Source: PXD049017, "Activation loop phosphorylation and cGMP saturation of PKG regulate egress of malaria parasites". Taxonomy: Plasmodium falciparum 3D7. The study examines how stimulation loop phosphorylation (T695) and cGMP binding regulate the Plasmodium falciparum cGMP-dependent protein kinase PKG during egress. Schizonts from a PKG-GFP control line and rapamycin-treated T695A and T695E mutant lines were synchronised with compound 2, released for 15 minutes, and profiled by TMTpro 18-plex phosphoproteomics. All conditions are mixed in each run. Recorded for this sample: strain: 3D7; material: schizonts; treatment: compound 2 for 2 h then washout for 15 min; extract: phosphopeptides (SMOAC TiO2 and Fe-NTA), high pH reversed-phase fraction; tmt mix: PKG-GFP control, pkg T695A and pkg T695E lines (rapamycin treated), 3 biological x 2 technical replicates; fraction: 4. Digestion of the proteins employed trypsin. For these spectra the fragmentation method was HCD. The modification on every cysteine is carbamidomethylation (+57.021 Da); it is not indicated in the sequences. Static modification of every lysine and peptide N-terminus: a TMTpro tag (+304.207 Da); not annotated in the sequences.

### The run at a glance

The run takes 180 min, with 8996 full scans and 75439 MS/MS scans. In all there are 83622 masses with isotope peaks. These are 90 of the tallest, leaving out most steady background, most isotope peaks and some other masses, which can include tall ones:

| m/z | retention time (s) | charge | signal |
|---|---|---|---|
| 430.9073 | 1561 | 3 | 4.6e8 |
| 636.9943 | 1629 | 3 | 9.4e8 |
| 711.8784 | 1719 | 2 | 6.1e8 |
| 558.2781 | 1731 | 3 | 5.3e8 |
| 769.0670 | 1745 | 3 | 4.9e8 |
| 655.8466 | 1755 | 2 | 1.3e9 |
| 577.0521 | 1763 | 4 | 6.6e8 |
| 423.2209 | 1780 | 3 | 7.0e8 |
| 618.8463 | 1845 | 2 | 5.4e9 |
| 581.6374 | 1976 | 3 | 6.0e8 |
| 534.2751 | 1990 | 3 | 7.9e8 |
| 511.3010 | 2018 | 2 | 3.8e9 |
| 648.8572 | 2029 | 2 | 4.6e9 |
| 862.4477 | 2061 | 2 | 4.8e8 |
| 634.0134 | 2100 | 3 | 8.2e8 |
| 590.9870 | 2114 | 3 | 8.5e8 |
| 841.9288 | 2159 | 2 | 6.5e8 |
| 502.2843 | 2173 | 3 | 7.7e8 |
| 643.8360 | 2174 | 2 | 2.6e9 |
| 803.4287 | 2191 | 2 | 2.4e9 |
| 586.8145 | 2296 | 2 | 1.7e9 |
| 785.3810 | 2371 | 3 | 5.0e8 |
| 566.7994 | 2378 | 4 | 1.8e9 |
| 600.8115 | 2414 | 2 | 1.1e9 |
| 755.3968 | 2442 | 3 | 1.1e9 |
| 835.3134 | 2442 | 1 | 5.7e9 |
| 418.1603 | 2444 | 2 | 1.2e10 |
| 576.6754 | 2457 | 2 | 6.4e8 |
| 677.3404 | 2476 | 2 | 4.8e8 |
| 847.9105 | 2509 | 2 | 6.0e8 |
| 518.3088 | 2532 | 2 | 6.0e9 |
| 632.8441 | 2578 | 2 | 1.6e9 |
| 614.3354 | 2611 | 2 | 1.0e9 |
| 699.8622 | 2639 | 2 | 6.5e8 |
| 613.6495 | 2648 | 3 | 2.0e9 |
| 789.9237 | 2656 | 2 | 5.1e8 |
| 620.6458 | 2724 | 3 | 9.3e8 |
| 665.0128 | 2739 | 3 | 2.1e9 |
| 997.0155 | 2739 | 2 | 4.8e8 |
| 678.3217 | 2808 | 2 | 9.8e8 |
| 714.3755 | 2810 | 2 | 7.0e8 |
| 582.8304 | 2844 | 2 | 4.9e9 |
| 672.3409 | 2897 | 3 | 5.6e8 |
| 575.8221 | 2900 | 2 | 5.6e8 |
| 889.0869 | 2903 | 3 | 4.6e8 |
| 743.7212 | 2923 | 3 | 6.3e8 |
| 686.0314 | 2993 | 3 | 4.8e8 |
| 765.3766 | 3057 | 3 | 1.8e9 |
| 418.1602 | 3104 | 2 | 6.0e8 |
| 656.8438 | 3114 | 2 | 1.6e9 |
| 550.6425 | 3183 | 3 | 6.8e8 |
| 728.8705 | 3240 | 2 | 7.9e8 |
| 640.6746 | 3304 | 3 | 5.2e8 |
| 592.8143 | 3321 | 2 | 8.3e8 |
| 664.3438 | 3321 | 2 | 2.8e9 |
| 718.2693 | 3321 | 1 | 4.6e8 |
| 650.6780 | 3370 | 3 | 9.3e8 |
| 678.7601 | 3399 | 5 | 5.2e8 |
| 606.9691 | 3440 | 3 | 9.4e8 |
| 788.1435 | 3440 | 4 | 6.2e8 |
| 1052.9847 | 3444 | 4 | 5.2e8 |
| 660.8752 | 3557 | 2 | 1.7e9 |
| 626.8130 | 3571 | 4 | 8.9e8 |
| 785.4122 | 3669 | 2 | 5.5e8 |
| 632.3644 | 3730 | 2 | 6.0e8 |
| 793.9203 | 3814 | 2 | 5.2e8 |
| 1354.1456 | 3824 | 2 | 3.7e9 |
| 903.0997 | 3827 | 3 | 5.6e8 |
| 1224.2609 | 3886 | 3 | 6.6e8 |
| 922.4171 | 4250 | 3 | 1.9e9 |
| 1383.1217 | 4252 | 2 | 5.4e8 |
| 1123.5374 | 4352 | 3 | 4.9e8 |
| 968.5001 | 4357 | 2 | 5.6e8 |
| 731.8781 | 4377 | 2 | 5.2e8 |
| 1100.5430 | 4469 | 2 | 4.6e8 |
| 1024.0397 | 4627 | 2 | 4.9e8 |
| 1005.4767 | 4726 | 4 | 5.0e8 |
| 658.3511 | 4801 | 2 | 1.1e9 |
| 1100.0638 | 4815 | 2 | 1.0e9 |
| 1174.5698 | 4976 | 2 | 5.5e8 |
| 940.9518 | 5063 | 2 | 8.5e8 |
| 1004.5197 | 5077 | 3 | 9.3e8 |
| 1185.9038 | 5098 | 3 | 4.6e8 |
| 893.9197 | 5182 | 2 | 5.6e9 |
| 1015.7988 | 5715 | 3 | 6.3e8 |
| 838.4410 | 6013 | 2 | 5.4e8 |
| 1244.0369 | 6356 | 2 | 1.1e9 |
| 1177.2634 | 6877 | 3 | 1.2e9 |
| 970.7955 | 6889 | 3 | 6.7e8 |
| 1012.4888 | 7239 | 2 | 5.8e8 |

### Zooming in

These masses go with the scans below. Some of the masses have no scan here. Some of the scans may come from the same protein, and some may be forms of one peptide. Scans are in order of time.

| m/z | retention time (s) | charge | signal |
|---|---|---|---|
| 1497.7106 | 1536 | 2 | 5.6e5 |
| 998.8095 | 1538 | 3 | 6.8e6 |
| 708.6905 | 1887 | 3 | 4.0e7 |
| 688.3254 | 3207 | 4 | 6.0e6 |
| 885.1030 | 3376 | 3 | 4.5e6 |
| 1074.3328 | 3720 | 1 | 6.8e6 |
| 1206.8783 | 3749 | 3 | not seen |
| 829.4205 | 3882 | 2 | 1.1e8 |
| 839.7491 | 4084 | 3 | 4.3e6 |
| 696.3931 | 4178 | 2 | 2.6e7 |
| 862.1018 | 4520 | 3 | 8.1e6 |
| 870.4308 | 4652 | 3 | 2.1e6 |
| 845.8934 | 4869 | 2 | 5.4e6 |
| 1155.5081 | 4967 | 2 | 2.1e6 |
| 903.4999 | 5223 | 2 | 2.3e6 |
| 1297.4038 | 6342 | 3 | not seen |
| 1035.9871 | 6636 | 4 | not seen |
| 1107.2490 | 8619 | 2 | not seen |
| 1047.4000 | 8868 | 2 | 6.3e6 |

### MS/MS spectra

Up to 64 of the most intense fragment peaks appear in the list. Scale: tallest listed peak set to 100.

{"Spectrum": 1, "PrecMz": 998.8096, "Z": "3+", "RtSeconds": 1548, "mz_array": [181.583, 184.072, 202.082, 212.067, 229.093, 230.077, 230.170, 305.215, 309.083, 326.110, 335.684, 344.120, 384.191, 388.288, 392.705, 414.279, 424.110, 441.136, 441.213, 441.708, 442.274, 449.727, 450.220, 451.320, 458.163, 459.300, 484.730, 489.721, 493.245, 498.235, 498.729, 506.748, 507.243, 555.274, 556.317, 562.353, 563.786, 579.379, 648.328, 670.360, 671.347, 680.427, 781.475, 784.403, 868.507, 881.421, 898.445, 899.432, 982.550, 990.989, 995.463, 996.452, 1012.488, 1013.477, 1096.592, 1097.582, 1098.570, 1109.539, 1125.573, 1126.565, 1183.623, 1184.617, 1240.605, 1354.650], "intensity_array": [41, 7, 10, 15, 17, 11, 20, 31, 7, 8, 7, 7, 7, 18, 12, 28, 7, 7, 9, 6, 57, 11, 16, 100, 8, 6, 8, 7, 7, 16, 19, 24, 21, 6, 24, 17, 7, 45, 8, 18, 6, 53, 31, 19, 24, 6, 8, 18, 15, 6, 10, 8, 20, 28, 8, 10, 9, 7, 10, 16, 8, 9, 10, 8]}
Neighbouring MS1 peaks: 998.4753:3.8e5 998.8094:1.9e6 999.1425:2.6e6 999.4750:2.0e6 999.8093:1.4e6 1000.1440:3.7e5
Peak labels: y1 +K 451.320, y2 +Q 579.379, y3 +T 680.427, y4 +T 781.475, y5 +S 868.507, y6 +N 982.550, y7 +N 1096.592, y8 +S 1183.623, b1 +H 442.274, b2 +N 556.317, b3 +N 670.360, b3^2+ 335.684, b4 +N 784.403, b4^2+ 392.705, b5 +N 898.445, b5^2+ 449.727, b6 +N 1012.488, b6^2+ 506.748, b7 +I 1125.573, y2-NH3 562.353, b4-NH3^2+ 384.191, b5-NH3 881.421, b5-NH3^2+ 441.213, b6-NH3 995.463, b6-NH3^2+ 498.235, a1 414.279, a7 1097.582, int(NS-H2O) 184.072, int(NS) 202.082, int(NN) 229.093, int(ND) 230.077, int(NND) 344.120, int(NNND) 458.163, whole tag 305.215, y8 isotope 1184.617
Peptide matches:
  HNNNNNINNNDNNSNNSTTQK isolated at M+1 (confidence 90%)

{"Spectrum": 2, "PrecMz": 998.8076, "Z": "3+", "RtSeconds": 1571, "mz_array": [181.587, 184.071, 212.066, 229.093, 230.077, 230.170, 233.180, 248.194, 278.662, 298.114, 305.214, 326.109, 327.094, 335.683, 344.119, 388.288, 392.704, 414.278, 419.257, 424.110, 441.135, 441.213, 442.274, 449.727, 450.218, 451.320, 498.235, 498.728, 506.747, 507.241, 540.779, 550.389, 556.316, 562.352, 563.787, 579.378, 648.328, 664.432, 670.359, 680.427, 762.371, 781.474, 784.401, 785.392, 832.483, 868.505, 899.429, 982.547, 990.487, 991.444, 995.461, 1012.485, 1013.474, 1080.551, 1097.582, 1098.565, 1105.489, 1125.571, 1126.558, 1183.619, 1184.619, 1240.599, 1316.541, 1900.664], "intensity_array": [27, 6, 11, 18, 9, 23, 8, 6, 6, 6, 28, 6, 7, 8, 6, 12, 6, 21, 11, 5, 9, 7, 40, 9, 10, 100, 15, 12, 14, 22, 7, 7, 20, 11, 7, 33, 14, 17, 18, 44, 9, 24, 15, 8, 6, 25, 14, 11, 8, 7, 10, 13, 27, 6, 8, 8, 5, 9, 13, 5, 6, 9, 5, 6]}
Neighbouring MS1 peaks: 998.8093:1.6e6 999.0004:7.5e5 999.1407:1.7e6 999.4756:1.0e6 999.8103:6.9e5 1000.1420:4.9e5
Peak labels: y1 +K 451.320, y2 +Q 579.378, y3 +T 680.427, y4 +T 781.474, y5 +S 868.505, y6 +N 982.547, y8 +SN 1183.619, b1 +H 442.274, b2 +N 556.316, b2^2+ 278.662, b3 +N 670.359, b3^2+ 335.683, b4 +N 784.401, b4^2+ 392.704, b5^2+ +N 449.727, b6 +N 1012.485, b6^2+ 506.747, b7 +I 1125.571, y2-NH3 562.352, b5-NH3^2+ 441.213, b6-NH3 995.461, b6-NH3^2+ 498.235, a1 414.278, a7 1097.582, int(NN) 229.093, int(ND) 230.077, int(NND) 344.119, whole tag 305.214, y8 isotope 1184.619
Peptide matches:
  HNNNNNINNNDNNSNNSTTQK isolated at M+1 (confidence 90%)

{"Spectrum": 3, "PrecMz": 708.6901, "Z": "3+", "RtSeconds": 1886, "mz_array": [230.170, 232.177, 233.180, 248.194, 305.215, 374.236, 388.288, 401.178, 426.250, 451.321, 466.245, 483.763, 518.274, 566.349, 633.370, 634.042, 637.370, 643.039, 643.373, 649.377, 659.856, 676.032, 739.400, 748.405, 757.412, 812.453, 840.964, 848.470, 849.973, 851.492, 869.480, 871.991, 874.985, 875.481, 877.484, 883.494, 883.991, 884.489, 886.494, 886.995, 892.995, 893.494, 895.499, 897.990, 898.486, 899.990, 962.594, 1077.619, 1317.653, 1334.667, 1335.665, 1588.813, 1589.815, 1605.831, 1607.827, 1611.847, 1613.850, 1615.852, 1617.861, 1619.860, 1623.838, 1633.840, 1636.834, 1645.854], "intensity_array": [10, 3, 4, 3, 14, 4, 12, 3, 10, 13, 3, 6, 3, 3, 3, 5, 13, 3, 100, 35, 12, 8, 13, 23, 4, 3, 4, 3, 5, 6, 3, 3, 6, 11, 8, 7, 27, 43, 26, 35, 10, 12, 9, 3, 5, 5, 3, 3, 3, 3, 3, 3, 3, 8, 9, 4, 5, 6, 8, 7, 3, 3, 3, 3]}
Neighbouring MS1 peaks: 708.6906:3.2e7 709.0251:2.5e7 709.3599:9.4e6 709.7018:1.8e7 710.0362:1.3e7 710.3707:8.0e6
Peak labels: y1 +K 451.321, y2 +D 566.349, y4 +RE 851.492, y4^2+ 426.250, y5^2+ +D 483.763, y6-H3PO4^2+ 518.274, p-H3PO4^3+ 676.032, whole tag 305.215
Peptide matches:
  S[Phospho]SKS[Phospho]DREDK (confidence 65%)
  SS[Phospho]KS[Phospho]DREDK (confidence 15%)
  S[Phospho]S[Phospho]KSDREDK (confidence 10%)

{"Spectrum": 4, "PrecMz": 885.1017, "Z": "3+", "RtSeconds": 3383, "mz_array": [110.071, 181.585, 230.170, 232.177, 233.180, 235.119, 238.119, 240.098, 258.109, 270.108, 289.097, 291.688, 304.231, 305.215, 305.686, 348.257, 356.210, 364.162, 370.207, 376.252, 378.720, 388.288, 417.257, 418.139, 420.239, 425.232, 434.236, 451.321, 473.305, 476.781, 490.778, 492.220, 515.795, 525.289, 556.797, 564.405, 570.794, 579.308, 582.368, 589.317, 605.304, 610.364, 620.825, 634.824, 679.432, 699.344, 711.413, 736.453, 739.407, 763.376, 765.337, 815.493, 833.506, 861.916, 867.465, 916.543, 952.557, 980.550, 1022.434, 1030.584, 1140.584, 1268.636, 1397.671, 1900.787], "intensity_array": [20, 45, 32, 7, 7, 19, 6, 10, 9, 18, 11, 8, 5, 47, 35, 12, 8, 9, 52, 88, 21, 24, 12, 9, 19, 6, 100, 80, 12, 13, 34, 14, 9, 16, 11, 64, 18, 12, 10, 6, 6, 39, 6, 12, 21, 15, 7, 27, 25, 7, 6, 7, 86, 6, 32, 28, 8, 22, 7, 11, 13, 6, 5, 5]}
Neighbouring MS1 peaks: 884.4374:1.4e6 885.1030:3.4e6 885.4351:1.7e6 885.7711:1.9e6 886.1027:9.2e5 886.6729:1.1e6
Peak labels: y1 +K 451.321, y2 +L 564.405, y3 +D 679.432, y4 +G 736.453, y5 +P 833.506, y5^2+ 417.257, b1 +A 376.252, b2 +P 473.305, b3 +H 610.364, b3^2+ 305.686, b4 +E 739.407, b4^2+ 370.207, b5 +Q 867.465, b5^2+ 434.236, b6 +L 980.550, b6^2+ 490.778, b7 +C 1140.584, b7^2+ 570.794, b8 +Q 1268.636, b8^2+ 634.824, b9 +E 1397.671, b9^2+ 699.344, b10^2+ +Q 763.376, y5-H2O 815.493, y6-H3PO4 916.543, y7-H3PO4 1030.584, y7-H3PO4^2+ 515.795, b5-H2O^2+ 425.232, b12-H3PO4^2+ 861.916, a1 348.257, a3 582.368, a4 711.413, a6 952.557, int(PH) 235.119, int(EQ-H2O) 240.098, int(EQ) 258.109, int(PGD) 270.108, int(CQ) 289.097, int(PHE) 364.162, int(CQE) 418.139, int(PHEQ) 492.220, int(PHEQL) 605.304, int(PHEQLC) 765.337, Imm-H 110.071, whole tag 305.215
Peptide matches:
  APHEQLCQEQNT[Phospho]PGDLK (confidence 99%)

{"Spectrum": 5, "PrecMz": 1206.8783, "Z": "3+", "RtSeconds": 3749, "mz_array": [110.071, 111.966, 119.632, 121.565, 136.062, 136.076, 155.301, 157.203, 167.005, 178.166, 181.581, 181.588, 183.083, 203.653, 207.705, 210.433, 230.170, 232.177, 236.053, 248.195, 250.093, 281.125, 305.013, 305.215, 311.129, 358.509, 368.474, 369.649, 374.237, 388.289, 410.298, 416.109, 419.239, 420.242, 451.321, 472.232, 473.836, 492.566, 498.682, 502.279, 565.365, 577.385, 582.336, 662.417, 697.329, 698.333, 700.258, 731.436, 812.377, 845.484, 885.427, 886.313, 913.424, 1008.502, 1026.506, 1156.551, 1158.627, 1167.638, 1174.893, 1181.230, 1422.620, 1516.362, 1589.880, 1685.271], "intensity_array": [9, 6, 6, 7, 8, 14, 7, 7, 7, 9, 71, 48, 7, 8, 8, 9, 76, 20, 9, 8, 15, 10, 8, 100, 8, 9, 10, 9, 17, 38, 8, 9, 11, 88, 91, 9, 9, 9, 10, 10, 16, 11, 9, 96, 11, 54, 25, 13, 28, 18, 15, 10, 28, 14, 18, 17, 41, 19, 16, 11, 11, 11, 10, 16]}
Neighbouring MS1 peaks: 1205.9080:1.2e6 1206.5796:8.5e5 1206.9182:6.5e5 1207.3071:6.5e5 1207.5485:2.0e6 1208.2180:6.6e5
Peak labels: no ion series assigned
Peptide matches: unidentified

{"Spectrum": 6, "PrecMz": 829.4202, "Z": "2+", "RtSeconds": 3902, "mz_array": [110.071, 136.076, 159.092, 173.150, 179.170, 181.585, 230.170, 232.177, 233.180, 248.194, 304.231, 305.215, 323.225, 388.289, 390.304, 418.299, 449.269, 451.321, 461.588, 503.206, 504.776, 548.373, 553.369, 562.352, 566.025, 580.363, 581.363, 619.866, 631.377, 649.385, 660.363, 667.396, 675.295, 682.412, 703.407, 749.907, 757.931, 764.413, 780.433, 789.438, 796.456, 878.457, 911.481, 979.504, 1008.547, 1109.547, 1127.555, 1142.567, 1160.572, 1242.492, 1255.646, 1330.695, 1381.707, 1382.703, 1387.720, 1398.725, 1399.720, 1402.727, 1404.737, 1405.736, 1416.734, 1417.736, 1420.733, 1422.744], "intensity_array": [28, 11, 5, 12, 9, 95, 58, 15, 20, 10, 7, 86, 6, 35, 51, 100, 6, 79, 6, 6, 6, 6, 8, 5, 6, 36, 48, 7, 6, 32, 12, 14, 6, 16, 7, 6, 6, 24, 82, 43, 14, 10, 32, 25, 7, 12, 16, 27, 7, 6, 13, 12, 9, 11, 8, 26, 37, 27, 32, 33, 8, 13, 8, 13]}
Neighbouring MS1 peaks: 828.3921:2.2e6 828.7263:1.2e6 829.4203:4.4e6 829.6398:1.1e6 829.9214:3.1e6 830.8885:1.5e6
Peak labels: y1 +K 451.321, y2 +E 580.363, b1 +L 418.299, b2 +Y 581.363, b3 +T 682.412, b4 +N 796.456, b5 +D 911.481, y2-H2O 562.352, y3-H3PO4 649.385, y4-H3PO4 764.413, y5-H3PO4 878.457, y6-H3PO4 979.504, y7-H3PO4 1142.567, b7-H3PO4 1109.547, a1 390.304, a2 553.369, p-H3PO4^2+ 780.433, Imm-Y 136.076, whole tag 305.215
Peptide matches:
  LYTNDS[Phospho]EK (confidence 99%)

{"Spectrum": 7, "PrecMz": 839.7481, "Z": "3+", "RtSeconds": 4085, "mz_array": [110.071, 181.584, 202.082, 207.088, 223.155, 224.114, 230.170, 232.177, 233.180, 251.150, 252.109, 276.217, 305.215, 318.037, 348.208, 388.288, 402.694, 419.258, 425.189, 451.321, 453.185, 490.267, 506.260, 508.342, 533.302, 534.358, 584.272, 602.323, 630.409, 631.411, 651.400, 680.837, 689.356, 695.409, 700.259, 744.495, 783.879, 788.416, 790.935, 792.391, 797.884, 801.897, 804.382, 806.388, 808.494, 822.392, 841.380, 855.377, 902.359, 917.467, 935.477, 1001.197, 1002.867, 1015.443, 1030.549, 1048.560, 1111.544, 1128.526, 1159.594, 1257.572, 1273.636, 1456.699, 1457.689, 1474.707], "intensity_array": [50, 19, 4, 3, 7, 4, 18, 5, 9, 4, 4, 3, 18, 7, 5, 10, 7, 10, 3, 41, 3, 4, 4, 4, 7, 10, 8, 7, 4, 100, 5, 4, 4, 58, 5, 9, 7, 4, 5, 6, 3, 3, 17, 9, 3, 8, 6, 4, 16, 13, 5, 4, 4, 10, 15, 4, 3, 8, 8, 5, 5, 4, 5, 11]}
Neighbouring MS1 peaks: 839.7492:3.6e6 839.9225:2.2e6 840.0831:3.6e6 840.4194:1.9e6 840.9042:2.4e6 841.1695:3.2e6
Peak labels: y1 +K 451.321, y3 +PM[Oxidation] 695.409, y3^2+ 348.208, y4 +I 808.494, b1 +N 419.258, b2 +N 533.302, b5 +S[Phospho]SD 902.359, b6 +L 1015.443, b7 +L 1128.526, b8 +E 1257.572, b12^2+ 855.377, y2-CH4SO 534.358, y3-CH4SO 631.411, y4-CH4SO 744.495, b3-H3PO4 602.323, b4-H3PO4 689.356, b5-H3PO4 804.382, b6-H3PO4 917.467, b7-H3PO4 1030.549, b8-H3PO4 1159.594, b9-H3PO4 1273.636, b11-H3PO4 1474.707, b12-H3PO4^2+ 806.388, int(NS) 202.082, int(HI-CO) 223.155, int(NH-CO) 224.114, int(HI) 251.150, int(NH) 252.109, int(NSNH) 453.185, Imm-H 110.071, whole tag 305.215
Peptide matches:
  NNS[Phospho]SDLLENSNHIPM[Oxidation]K (confidence 75%)
  NNSS[Phospho]DLLENSNHIPM[Oxidation]K (confidence 25%)

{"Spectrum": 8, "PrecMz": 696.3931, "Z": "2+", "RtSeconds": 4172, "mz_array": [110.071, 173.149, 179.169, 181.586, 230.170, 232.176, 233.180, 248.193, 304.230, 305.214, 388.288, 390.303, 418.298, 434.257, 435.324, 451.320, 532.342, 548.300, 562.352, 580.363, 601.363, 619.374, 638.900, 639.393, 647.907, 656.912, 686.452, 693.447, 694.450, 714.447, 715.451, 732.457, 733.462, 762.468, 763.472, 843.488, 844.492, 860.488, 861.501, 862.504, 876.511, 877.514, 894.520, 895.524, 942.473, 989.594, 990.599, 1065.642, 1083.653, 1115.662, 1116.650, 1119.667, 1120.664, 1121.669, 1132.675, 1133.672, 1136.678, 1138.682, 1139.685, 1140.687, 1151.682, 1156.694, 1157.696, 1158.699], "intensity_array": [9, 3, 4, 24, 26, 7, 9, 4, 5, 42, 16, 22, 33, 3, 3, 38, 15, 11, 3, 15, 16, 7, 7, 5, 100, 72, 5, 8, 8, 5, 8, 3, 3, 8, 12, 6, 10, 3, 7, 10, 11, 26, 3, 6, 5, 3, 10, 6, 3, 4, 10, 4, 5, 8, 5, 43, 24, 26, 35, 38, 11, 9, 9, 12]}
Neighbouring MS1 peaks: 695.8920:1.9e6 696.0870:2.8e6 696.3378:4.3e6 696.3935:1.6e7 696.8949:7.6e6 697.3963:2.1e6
Peak labels: no ion series assigned
Peptide matches: no peptide assigned

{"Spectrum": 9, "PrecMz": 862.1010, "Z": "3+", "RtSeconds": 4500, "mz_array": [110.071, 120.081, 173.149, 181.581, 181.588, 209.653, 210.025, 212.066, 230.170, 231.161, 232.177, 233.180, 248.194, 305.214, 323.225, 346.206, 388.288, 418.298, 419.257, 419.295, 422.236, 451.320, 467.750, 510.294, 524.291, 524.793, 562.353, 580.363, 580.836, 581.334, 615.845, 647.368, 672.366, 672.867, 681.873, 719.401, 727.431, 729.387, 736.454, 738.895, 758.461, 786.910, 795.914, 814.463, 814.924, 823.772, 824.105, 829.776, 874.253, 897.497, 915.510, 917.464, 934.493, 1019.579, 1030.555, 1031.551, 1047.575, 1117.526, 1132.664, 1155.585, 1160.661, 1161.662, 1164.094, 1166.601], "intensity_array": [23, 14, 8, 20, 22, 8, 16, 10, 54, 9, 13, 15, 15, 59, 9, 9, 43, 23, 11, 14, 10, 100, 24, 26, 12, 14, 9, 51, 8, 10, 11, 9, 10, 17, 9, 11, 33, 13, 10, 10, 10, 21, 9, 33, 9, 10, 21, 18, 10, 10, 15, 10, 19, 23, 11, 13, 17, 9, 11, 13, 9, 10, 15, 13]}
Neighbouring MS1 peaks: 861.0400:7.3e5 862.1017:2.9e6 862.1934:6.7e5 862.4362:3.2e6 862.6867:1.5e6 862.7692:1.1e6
Peak labels: y1 +K 451.320, y2 +E 580.363, y3 +F 727.431, y4 +S 814.463, y5 +T 915.510, b1^2+ +R 231.161, b3 +EE 719.401, b5 +TN 934.493, b5^2+ 467.750, b6 +L 1047.575, b6^2+ 524.291, b7 +L 1160.661, b7^2+ 580.836, y2-H2O 562.353, y5-H2O 897.497, b5-NH3 917.464, b6-NH3 1030.555, b9-H3PO4^2+ 672.366, b10-H3PO4^2+ 729.387, a6 1019.579, a7 1132.664, Imm-F 120.081, whole tag 305.214, b6^2+ isotope 524.793, b7^2+ isotope 581.334, b6-NH3 isotope 1031.551, b7 isotope 1161.662
Peptide matches:
  REETNLLS[Phospho]NNNTSFEK (confidence 99%)

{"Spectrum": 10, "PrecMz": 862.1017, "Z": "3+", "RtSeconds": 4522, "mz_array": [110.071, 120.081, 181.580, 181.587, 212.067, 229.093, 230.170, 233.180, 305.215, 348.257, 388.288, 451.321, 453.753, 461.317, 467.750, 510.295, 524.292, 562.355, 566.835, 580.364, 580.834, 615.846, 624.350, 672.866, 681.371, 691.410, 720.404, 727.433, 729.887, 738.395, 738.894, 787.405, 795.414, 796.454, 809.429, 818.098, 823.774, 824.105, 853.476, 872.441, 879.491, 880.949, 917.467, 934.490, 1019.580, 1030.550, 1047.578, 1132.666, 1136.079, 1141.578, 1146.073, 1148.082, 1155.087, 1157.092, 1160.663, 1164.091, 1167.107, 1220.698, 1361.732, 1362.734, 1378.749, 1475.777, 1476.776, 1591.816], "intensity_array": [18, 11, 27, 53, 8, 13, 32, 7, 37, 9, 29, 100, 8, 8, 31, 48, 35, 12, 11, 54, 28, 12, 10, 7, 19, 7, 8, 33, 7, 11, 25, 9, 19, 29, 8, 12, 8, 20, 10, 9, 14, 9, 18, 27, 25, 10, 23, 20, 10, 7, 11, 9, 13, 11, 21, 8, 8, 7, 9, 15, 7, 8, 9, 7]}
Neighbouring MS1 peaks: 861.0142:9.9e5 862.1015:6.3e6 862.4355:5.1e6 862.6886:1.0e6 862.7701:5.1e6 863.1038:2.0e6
Same precursor as scan 9 and at about the same time. A modification may sit on another residue here, which would move the fragments between the two sites. Shared peaks include that scan's b5^2+, b6, b6^2+, b7, b7^2+, y1, y2 and y3.
Peak labels: y1 +K 451.321, y2 +E 580.364, y3 +F 727.433, b1 +R 461.317, b5 934.490, b5^2+ 467.750, b6 +L 1047.578, b6^2+ 524.292, b7 +L 1160.663, b7^2+ 580.834, b8^2+ +S 624.350, b9 +N 1361.732, b9^2+ 681.371, b10 +N 1475.777, b10^2+ 738.395, b11^2+ +N 795.414, y2-H2O 562.355, y4-H3PO4 796.454, b5-NH3 917.467, b6-NH3 1030.550, b10-NH3^2+ 729.887, a3 691.410, a6 1019.580, a7 1132.666, int(NN) 229.093, Imm-F 120.081, whole tag 305.215, b10 isotope 1476.776
Peptide matches:
  REETNLLSNNNTS[Phospho]FEK (confidence 95%)

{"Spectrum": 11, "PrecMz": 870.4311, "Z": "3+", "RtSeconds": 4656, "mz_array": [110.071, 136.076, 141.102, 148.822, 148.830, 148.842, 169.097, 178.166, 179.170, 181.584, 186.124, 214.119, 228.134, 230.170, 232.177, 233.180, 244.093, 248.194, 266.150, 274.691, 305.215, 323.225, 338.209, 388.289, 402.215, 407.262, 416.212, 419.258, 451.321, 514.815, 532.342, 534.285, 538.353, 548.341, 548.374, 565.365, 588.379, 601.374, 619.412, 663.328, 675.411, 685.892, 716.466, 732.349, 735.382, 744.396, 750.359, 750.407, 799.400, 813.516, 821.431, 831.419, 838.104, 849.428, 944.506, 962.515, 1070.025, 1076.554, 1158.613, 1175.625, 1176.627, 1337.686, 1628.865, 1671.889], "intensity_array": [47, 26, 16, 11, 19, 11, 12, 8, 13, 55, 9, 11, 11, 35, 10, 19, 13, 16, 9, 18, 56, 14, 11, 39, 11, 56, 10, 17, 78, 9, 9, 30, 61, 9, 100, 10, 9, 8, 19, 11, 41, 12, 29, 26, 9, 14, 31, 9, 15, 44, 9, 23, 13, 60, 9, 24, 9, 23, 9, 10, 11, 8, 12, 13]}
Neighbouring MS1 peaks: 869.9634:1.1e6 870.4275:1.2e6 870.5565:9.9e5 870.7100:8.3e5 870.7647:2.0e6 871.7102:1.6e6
Peak labels: y1 +K 451.321, y2 +S 538.353, y3 +H 675.411, y3^2+ 338.209, b1 +N 419.258, b2 +D 534.285, b3 +E 663.328, b4 +S 750.359, b5 +V 849.428, b6 +I 962.515, b7 +N 1076.554, b8 +V 1175.625, b4-H2O 732.349, b5-H2O 831.419, b6-H2O 944.506, a5 821.431, Imm-H 110.071, Imm-Y 136.076, whole tag 305.215, b8 isotope 1176.627
Peptide matches:
  NDESVINVYDS[Phospho]SNLHSK (confidence 45%)
  NDESVINVYDSS[Phospho]NLHSK (confidence 25%)
  NDESVINVY[Phospho]DSSNLHSK (confidence 25%)

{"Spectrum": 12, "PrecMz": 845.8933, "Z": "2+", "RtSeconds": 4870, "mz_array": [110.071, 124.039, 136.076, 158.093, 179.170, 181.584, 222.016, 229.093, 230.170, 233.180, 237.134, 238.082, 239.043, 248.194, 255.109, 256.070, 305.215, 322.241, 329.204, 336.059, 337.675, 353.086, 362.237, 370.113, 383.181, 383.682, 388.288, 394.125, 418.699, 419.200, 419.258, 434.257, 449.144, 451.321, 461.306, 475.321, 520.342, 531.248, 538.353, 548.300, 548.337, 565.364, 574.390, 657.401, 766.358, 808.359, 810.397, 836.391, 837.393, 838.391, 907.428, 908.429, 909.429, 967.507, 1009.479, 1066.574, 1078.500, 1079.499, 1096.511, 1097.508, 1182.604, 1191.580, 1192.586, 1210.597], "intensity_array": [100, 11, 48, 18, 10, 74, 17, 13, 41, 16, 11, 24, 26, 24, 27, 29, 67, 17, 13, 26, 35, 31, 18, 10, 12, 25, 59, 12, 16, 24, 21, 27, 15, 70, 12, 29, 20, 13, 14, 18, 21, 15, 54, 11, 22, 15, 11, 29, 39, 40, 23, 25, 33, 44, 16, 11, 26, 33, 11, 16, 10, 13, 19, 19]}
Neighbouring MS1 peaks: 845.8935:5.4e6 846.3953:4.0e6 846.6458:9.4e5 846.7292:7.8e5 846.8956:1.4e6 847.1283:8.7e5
Peak labels: no ion series assigned
Peptide matches: no peptide assigned

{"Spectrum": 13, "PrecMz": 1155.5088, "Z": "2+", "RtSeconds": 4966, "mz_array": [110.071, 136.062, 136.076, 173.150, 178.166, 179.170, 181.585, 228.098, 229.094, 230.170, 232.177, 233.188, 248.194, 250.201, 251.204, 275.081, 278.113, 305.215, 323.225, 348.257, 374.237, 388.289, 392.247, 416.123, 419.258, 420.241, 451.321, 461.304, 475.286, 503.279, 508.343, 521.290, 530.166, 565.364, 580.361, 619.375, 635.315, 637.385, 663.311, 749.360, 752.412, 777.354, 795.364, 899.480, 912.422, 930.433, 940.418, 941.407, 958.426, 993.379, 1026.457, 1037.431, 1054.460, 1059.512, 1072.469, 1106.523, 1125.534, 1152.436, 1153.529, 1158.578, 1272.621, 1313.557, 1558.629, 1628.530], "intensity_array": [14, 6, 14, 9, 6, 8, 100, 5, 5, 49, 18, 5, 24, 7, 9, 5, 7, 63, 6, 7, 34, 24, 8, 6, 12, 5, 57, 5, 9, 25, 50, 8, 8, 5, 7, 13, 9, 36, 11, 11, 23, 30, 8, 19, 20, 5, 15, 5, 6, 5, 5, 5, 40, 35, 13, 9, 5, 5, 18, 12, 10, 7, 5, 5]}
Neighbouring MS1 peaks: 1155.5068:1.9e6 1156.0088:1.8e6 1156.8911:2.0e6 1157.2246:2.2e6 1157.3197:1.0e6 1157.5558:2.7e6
Peak labels: y1 +K 451.321, y2 +G 508.343, y3 +E 637.385, y4 +D 752.412, y5 +F 899.480, y6 +C 1059.512, y7 +V 1158.578, y8 +N 1272.621, b6 1152.436, y3-H2O 619.375, b2-H3PO4 503.279, b3-H3PO4 663.311, b4-H3PO4 777.354, b5-H3PO4 940.418, b6-H3PO4 1054.460, b7-H3PO4 1153.529, b8-H3PO4 1313.557, p-H3PO4^2+ 1106.523, int(CN) 275.081, int(NY) 278.113, Imm-Y 136.076, whole tag 305.215
Peptide matches:
  S[Phospho]ECNYNVCFDEGK (confidence 99%)

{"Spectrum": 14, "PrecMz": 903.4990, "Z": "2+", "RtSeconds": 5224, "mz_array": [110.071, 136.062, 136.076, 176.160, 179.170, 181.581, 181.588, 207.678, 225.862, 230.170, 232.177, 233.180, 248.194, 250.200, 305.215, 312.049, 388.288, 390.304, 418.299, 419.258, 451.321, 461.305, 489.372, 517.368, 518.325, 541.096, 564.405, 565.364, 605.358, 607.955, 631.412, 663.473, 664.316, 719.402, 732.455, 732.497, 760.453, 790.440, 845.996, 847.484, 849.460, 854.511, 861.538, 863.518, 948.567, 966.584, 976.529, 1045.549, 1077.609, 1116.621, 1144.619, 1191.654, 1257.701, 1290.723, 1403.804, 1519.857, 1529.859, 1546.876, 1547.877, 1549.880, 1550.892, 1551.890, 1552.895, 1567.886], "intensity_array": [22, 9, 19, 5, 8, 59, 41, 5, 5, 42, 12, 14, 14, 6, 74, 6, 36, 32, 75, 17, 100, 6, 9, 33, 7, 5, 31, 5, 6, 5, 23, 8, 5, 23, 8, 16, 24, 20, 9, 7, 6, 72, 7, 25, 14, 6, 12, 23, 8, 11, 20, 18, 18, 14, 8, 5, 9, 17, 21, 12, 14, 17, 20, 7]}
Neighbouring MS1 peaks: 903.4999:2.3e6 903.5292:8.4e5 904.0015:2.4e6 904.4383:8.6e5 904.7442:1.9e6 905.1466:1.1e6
Peak labels: y1 +K 451.321, y2 +I 564.405, y3 +V 663.473, b1 +L 418.299, b2 +V 517.368, b3 +N 631.412, b4 +E 760.453, b5 +S 847.484, b6 +E 976.529, y4-H3PO4 732.497, y5-H3PO4 861.538, y6-H3PO4 948.567, y7-H3PO4 1077.609, y8-H3PO4 1191.654, y9-H3PO4 1290.723, b7-H3PO4 1045.549, b8-H3PO4 1144.619, b9-H3PO4 1257.701, a1 390.304, a2 489.372, a4 732.455, p-H3PO4^2+ 854.511, whole tag 305.215
Peptide matches:
  LVNESES[Phospho]VIK (confidence 99%)

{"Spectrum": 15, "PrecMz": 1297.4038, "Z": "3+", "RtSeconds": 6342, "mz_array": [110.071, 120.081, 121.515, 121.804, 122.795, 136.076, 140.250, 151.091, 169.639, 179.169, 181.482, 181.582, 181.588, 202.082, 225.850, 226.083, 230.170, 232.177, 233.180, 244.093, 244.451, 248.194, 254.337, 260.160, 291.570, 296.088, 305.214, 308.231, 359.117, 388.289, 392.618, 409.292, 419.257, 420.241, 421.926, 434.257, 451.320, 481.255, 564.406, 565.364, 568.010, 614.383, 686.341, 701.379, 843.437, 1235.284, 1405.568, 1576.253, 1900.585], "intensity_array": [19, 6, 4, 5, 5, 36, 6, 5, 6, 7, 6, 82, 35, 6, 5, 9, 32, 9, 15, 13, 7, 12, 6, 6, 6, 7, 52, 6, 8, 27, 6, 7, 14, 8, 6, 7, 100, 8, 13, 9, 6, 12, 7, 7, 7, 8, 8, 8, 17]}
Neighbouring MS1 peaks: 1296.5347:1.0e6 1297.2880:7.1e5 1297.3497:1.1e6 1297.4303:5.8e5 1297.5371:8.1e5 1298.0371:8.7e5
Peak labels: no ion series assigned
Peptide matches: not identified

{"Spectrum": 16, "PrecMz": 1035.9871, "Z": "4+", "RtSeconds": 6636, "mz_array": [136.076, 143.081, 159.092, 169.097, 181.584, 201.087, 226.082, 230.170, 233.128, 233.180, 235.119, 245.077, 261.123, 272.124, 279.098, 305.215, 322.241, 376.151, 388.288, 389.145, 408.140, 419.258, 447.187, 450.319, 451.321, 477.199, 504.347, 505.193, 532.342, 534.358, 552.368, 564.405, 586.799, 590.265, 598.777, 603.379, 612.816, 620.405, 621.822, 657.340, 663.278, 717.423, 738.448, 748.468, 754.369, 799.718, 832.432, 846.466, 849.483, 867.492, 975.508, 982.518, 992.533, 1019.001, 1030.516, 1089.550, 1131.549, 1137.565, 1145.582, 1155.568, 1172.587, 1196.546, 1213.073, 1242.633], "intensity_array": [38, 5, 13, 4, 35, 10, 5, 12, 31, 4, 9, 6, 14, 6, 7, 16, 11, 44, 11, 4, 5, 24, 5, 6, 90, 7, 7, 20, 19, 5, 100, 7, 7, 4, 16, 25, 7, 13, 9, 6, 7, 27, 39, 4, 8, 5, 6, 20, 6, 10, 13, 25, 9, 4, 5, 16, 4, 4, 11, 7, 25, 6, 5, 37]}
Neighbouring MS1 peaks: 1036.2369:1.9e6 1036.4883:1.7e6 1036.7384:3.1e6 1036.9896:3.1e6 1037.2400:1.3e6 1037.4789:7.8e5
Peak labels: no ion series assigned
Peptide matches: none found

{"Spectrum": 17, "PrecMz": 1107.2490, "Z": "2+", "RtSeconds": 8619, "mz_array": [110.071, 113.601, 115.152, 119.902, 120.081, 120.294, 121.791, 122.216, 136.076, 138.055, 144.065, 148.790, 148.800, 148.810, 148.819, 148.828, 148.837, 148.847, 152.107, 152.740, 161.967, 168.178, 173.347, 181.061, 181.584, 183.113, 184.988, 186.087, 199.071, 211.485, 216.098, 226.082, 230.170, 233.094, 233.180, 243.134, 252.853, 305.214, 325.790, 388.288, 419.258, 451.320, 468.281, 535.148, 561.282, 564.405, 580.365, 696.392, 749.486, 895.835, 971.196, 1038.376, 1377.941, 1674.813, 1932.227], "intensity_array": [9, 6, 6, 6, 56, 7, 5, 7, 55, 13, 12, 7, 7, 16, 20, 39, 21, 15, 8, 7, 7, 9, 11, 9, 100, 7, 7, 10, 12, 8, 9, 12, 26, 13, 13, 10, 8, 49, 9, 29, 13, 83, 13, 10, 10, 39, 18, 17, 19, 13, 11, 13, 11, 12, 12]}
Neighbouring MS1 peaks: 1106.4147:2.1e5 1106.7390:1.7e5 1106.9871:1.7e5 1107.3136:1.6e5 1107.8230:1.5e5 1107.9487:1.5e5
Peak labels: no ion series assigned
Peptide matches: no peptide assigned

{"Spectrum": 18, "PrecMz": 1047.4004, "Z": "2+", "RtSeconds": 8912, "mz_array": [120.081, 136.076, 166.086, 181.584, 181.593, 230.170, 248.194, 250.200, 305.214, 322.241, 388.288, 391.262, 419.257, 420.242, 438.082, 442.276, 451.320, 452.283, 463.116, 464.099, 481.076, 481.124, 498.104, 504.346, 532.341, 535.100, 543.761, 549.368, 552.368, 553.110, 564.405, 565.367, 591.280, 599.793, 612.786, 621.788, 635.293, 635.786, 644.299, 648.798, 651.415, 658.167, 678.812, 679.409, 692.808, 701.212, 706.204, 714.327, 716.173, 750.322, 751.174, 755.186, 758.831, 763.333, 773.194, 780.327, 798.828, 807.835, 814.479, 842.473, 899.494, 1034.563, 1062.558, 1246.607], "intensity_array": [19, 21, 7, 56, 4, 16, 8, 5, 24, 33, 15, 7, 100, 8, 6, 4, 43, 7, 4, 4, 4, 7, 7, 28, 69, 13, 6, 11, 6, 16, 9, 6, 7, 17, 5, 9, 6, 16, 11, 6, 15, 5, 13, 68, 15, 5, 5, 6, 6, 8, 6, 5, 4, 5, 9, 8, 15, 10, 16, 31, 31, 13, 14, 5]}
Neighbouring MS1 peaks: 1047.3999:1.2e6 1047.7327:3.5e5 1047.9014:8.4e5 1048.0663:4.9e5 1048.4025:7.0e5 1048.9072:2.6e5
Peak labels: no ion series assigned
Peptide matches: unassigned

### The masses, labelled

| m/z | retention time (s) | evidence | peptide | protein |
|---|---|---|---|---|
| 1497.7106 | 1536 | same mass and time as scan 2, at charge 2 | HNNNNNINNNDNNSNNSTTQK isolated at M+1 | Uncharacterized protein (A0A143ZVW7) |
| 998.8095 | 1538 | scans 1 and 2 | HNNNNNINNNDNNSNNSTTQK isolated at M+1 | Uncharacterized protein (A0A143ZVW7) |
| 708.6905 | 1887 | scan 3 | S[Phospho]SKS[Phospho]DREDK (site uncertain) | Uncharacterized protein (Q8IBV1) |
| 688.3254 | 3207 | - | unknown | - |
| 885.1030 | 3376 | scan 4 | APHEQLCQEQNT[Phospho]PGDLK | Tetratricopeptide repeat protein, putative (Q8IEK8) |
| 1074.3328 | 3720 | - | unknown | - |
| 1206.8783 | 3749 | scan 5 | unknown | - |
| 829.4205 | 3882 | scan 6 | LYTNDS[Phospho]EK | Uncharacterized protein (Q8IBV1) |
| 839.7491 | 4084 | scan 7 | NNS[Phospho]SDLLENSNHIPM[Oxidation]K (site uncertain) | Uncharacterized protein (Q8IBV1) |
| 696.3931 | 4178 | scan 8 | unknown | - |
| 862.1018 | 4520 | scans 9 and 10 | REETNLLS[Phospho]NNNTSFEK | Tetratricopeptide repeat protein, putative (Q8IEK8) |
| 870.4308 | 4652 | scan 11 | NDESVINVYDS[Phospho]SNLHSK (site uncertain) | Uncharacterized protein (A0A5K1K847) |
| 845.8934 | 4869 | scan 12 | unknown | - |
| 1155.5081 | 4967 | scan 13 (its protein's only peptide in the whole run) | S[Phospho]ECNYNVCFDEGK | Uncharacterized protein (A0A5K1K8R5) (rests on one peptide) |
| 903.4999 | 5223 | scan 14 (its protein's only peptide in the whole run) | LVNESES[Phospho]VIK | Multiprotein-bridging factor 1, putative (Q8II81) (rests on one peptide) |
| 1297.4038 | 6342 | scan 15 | unknown | - |
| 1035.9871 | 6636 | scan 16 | unknown | - |
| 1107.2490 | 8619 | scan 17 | unknown | - |
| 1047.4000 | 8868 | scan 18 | unknown | - |

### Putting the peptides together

- Scans 3, 6 and 7: 3 peptides of Uncharacterized protein (PF3D7_0714600, Q8IBV1). These scans cover residues 2-10, 57-64 and 467-482 of its 575 residues.
- Scans 4, 9 and 10: 2 peptides of Tetratricopeptide repeat protein, putative (PF3D7_1310800, Q8IEK8). These scans cover residues 657-689 of its 1385 residues.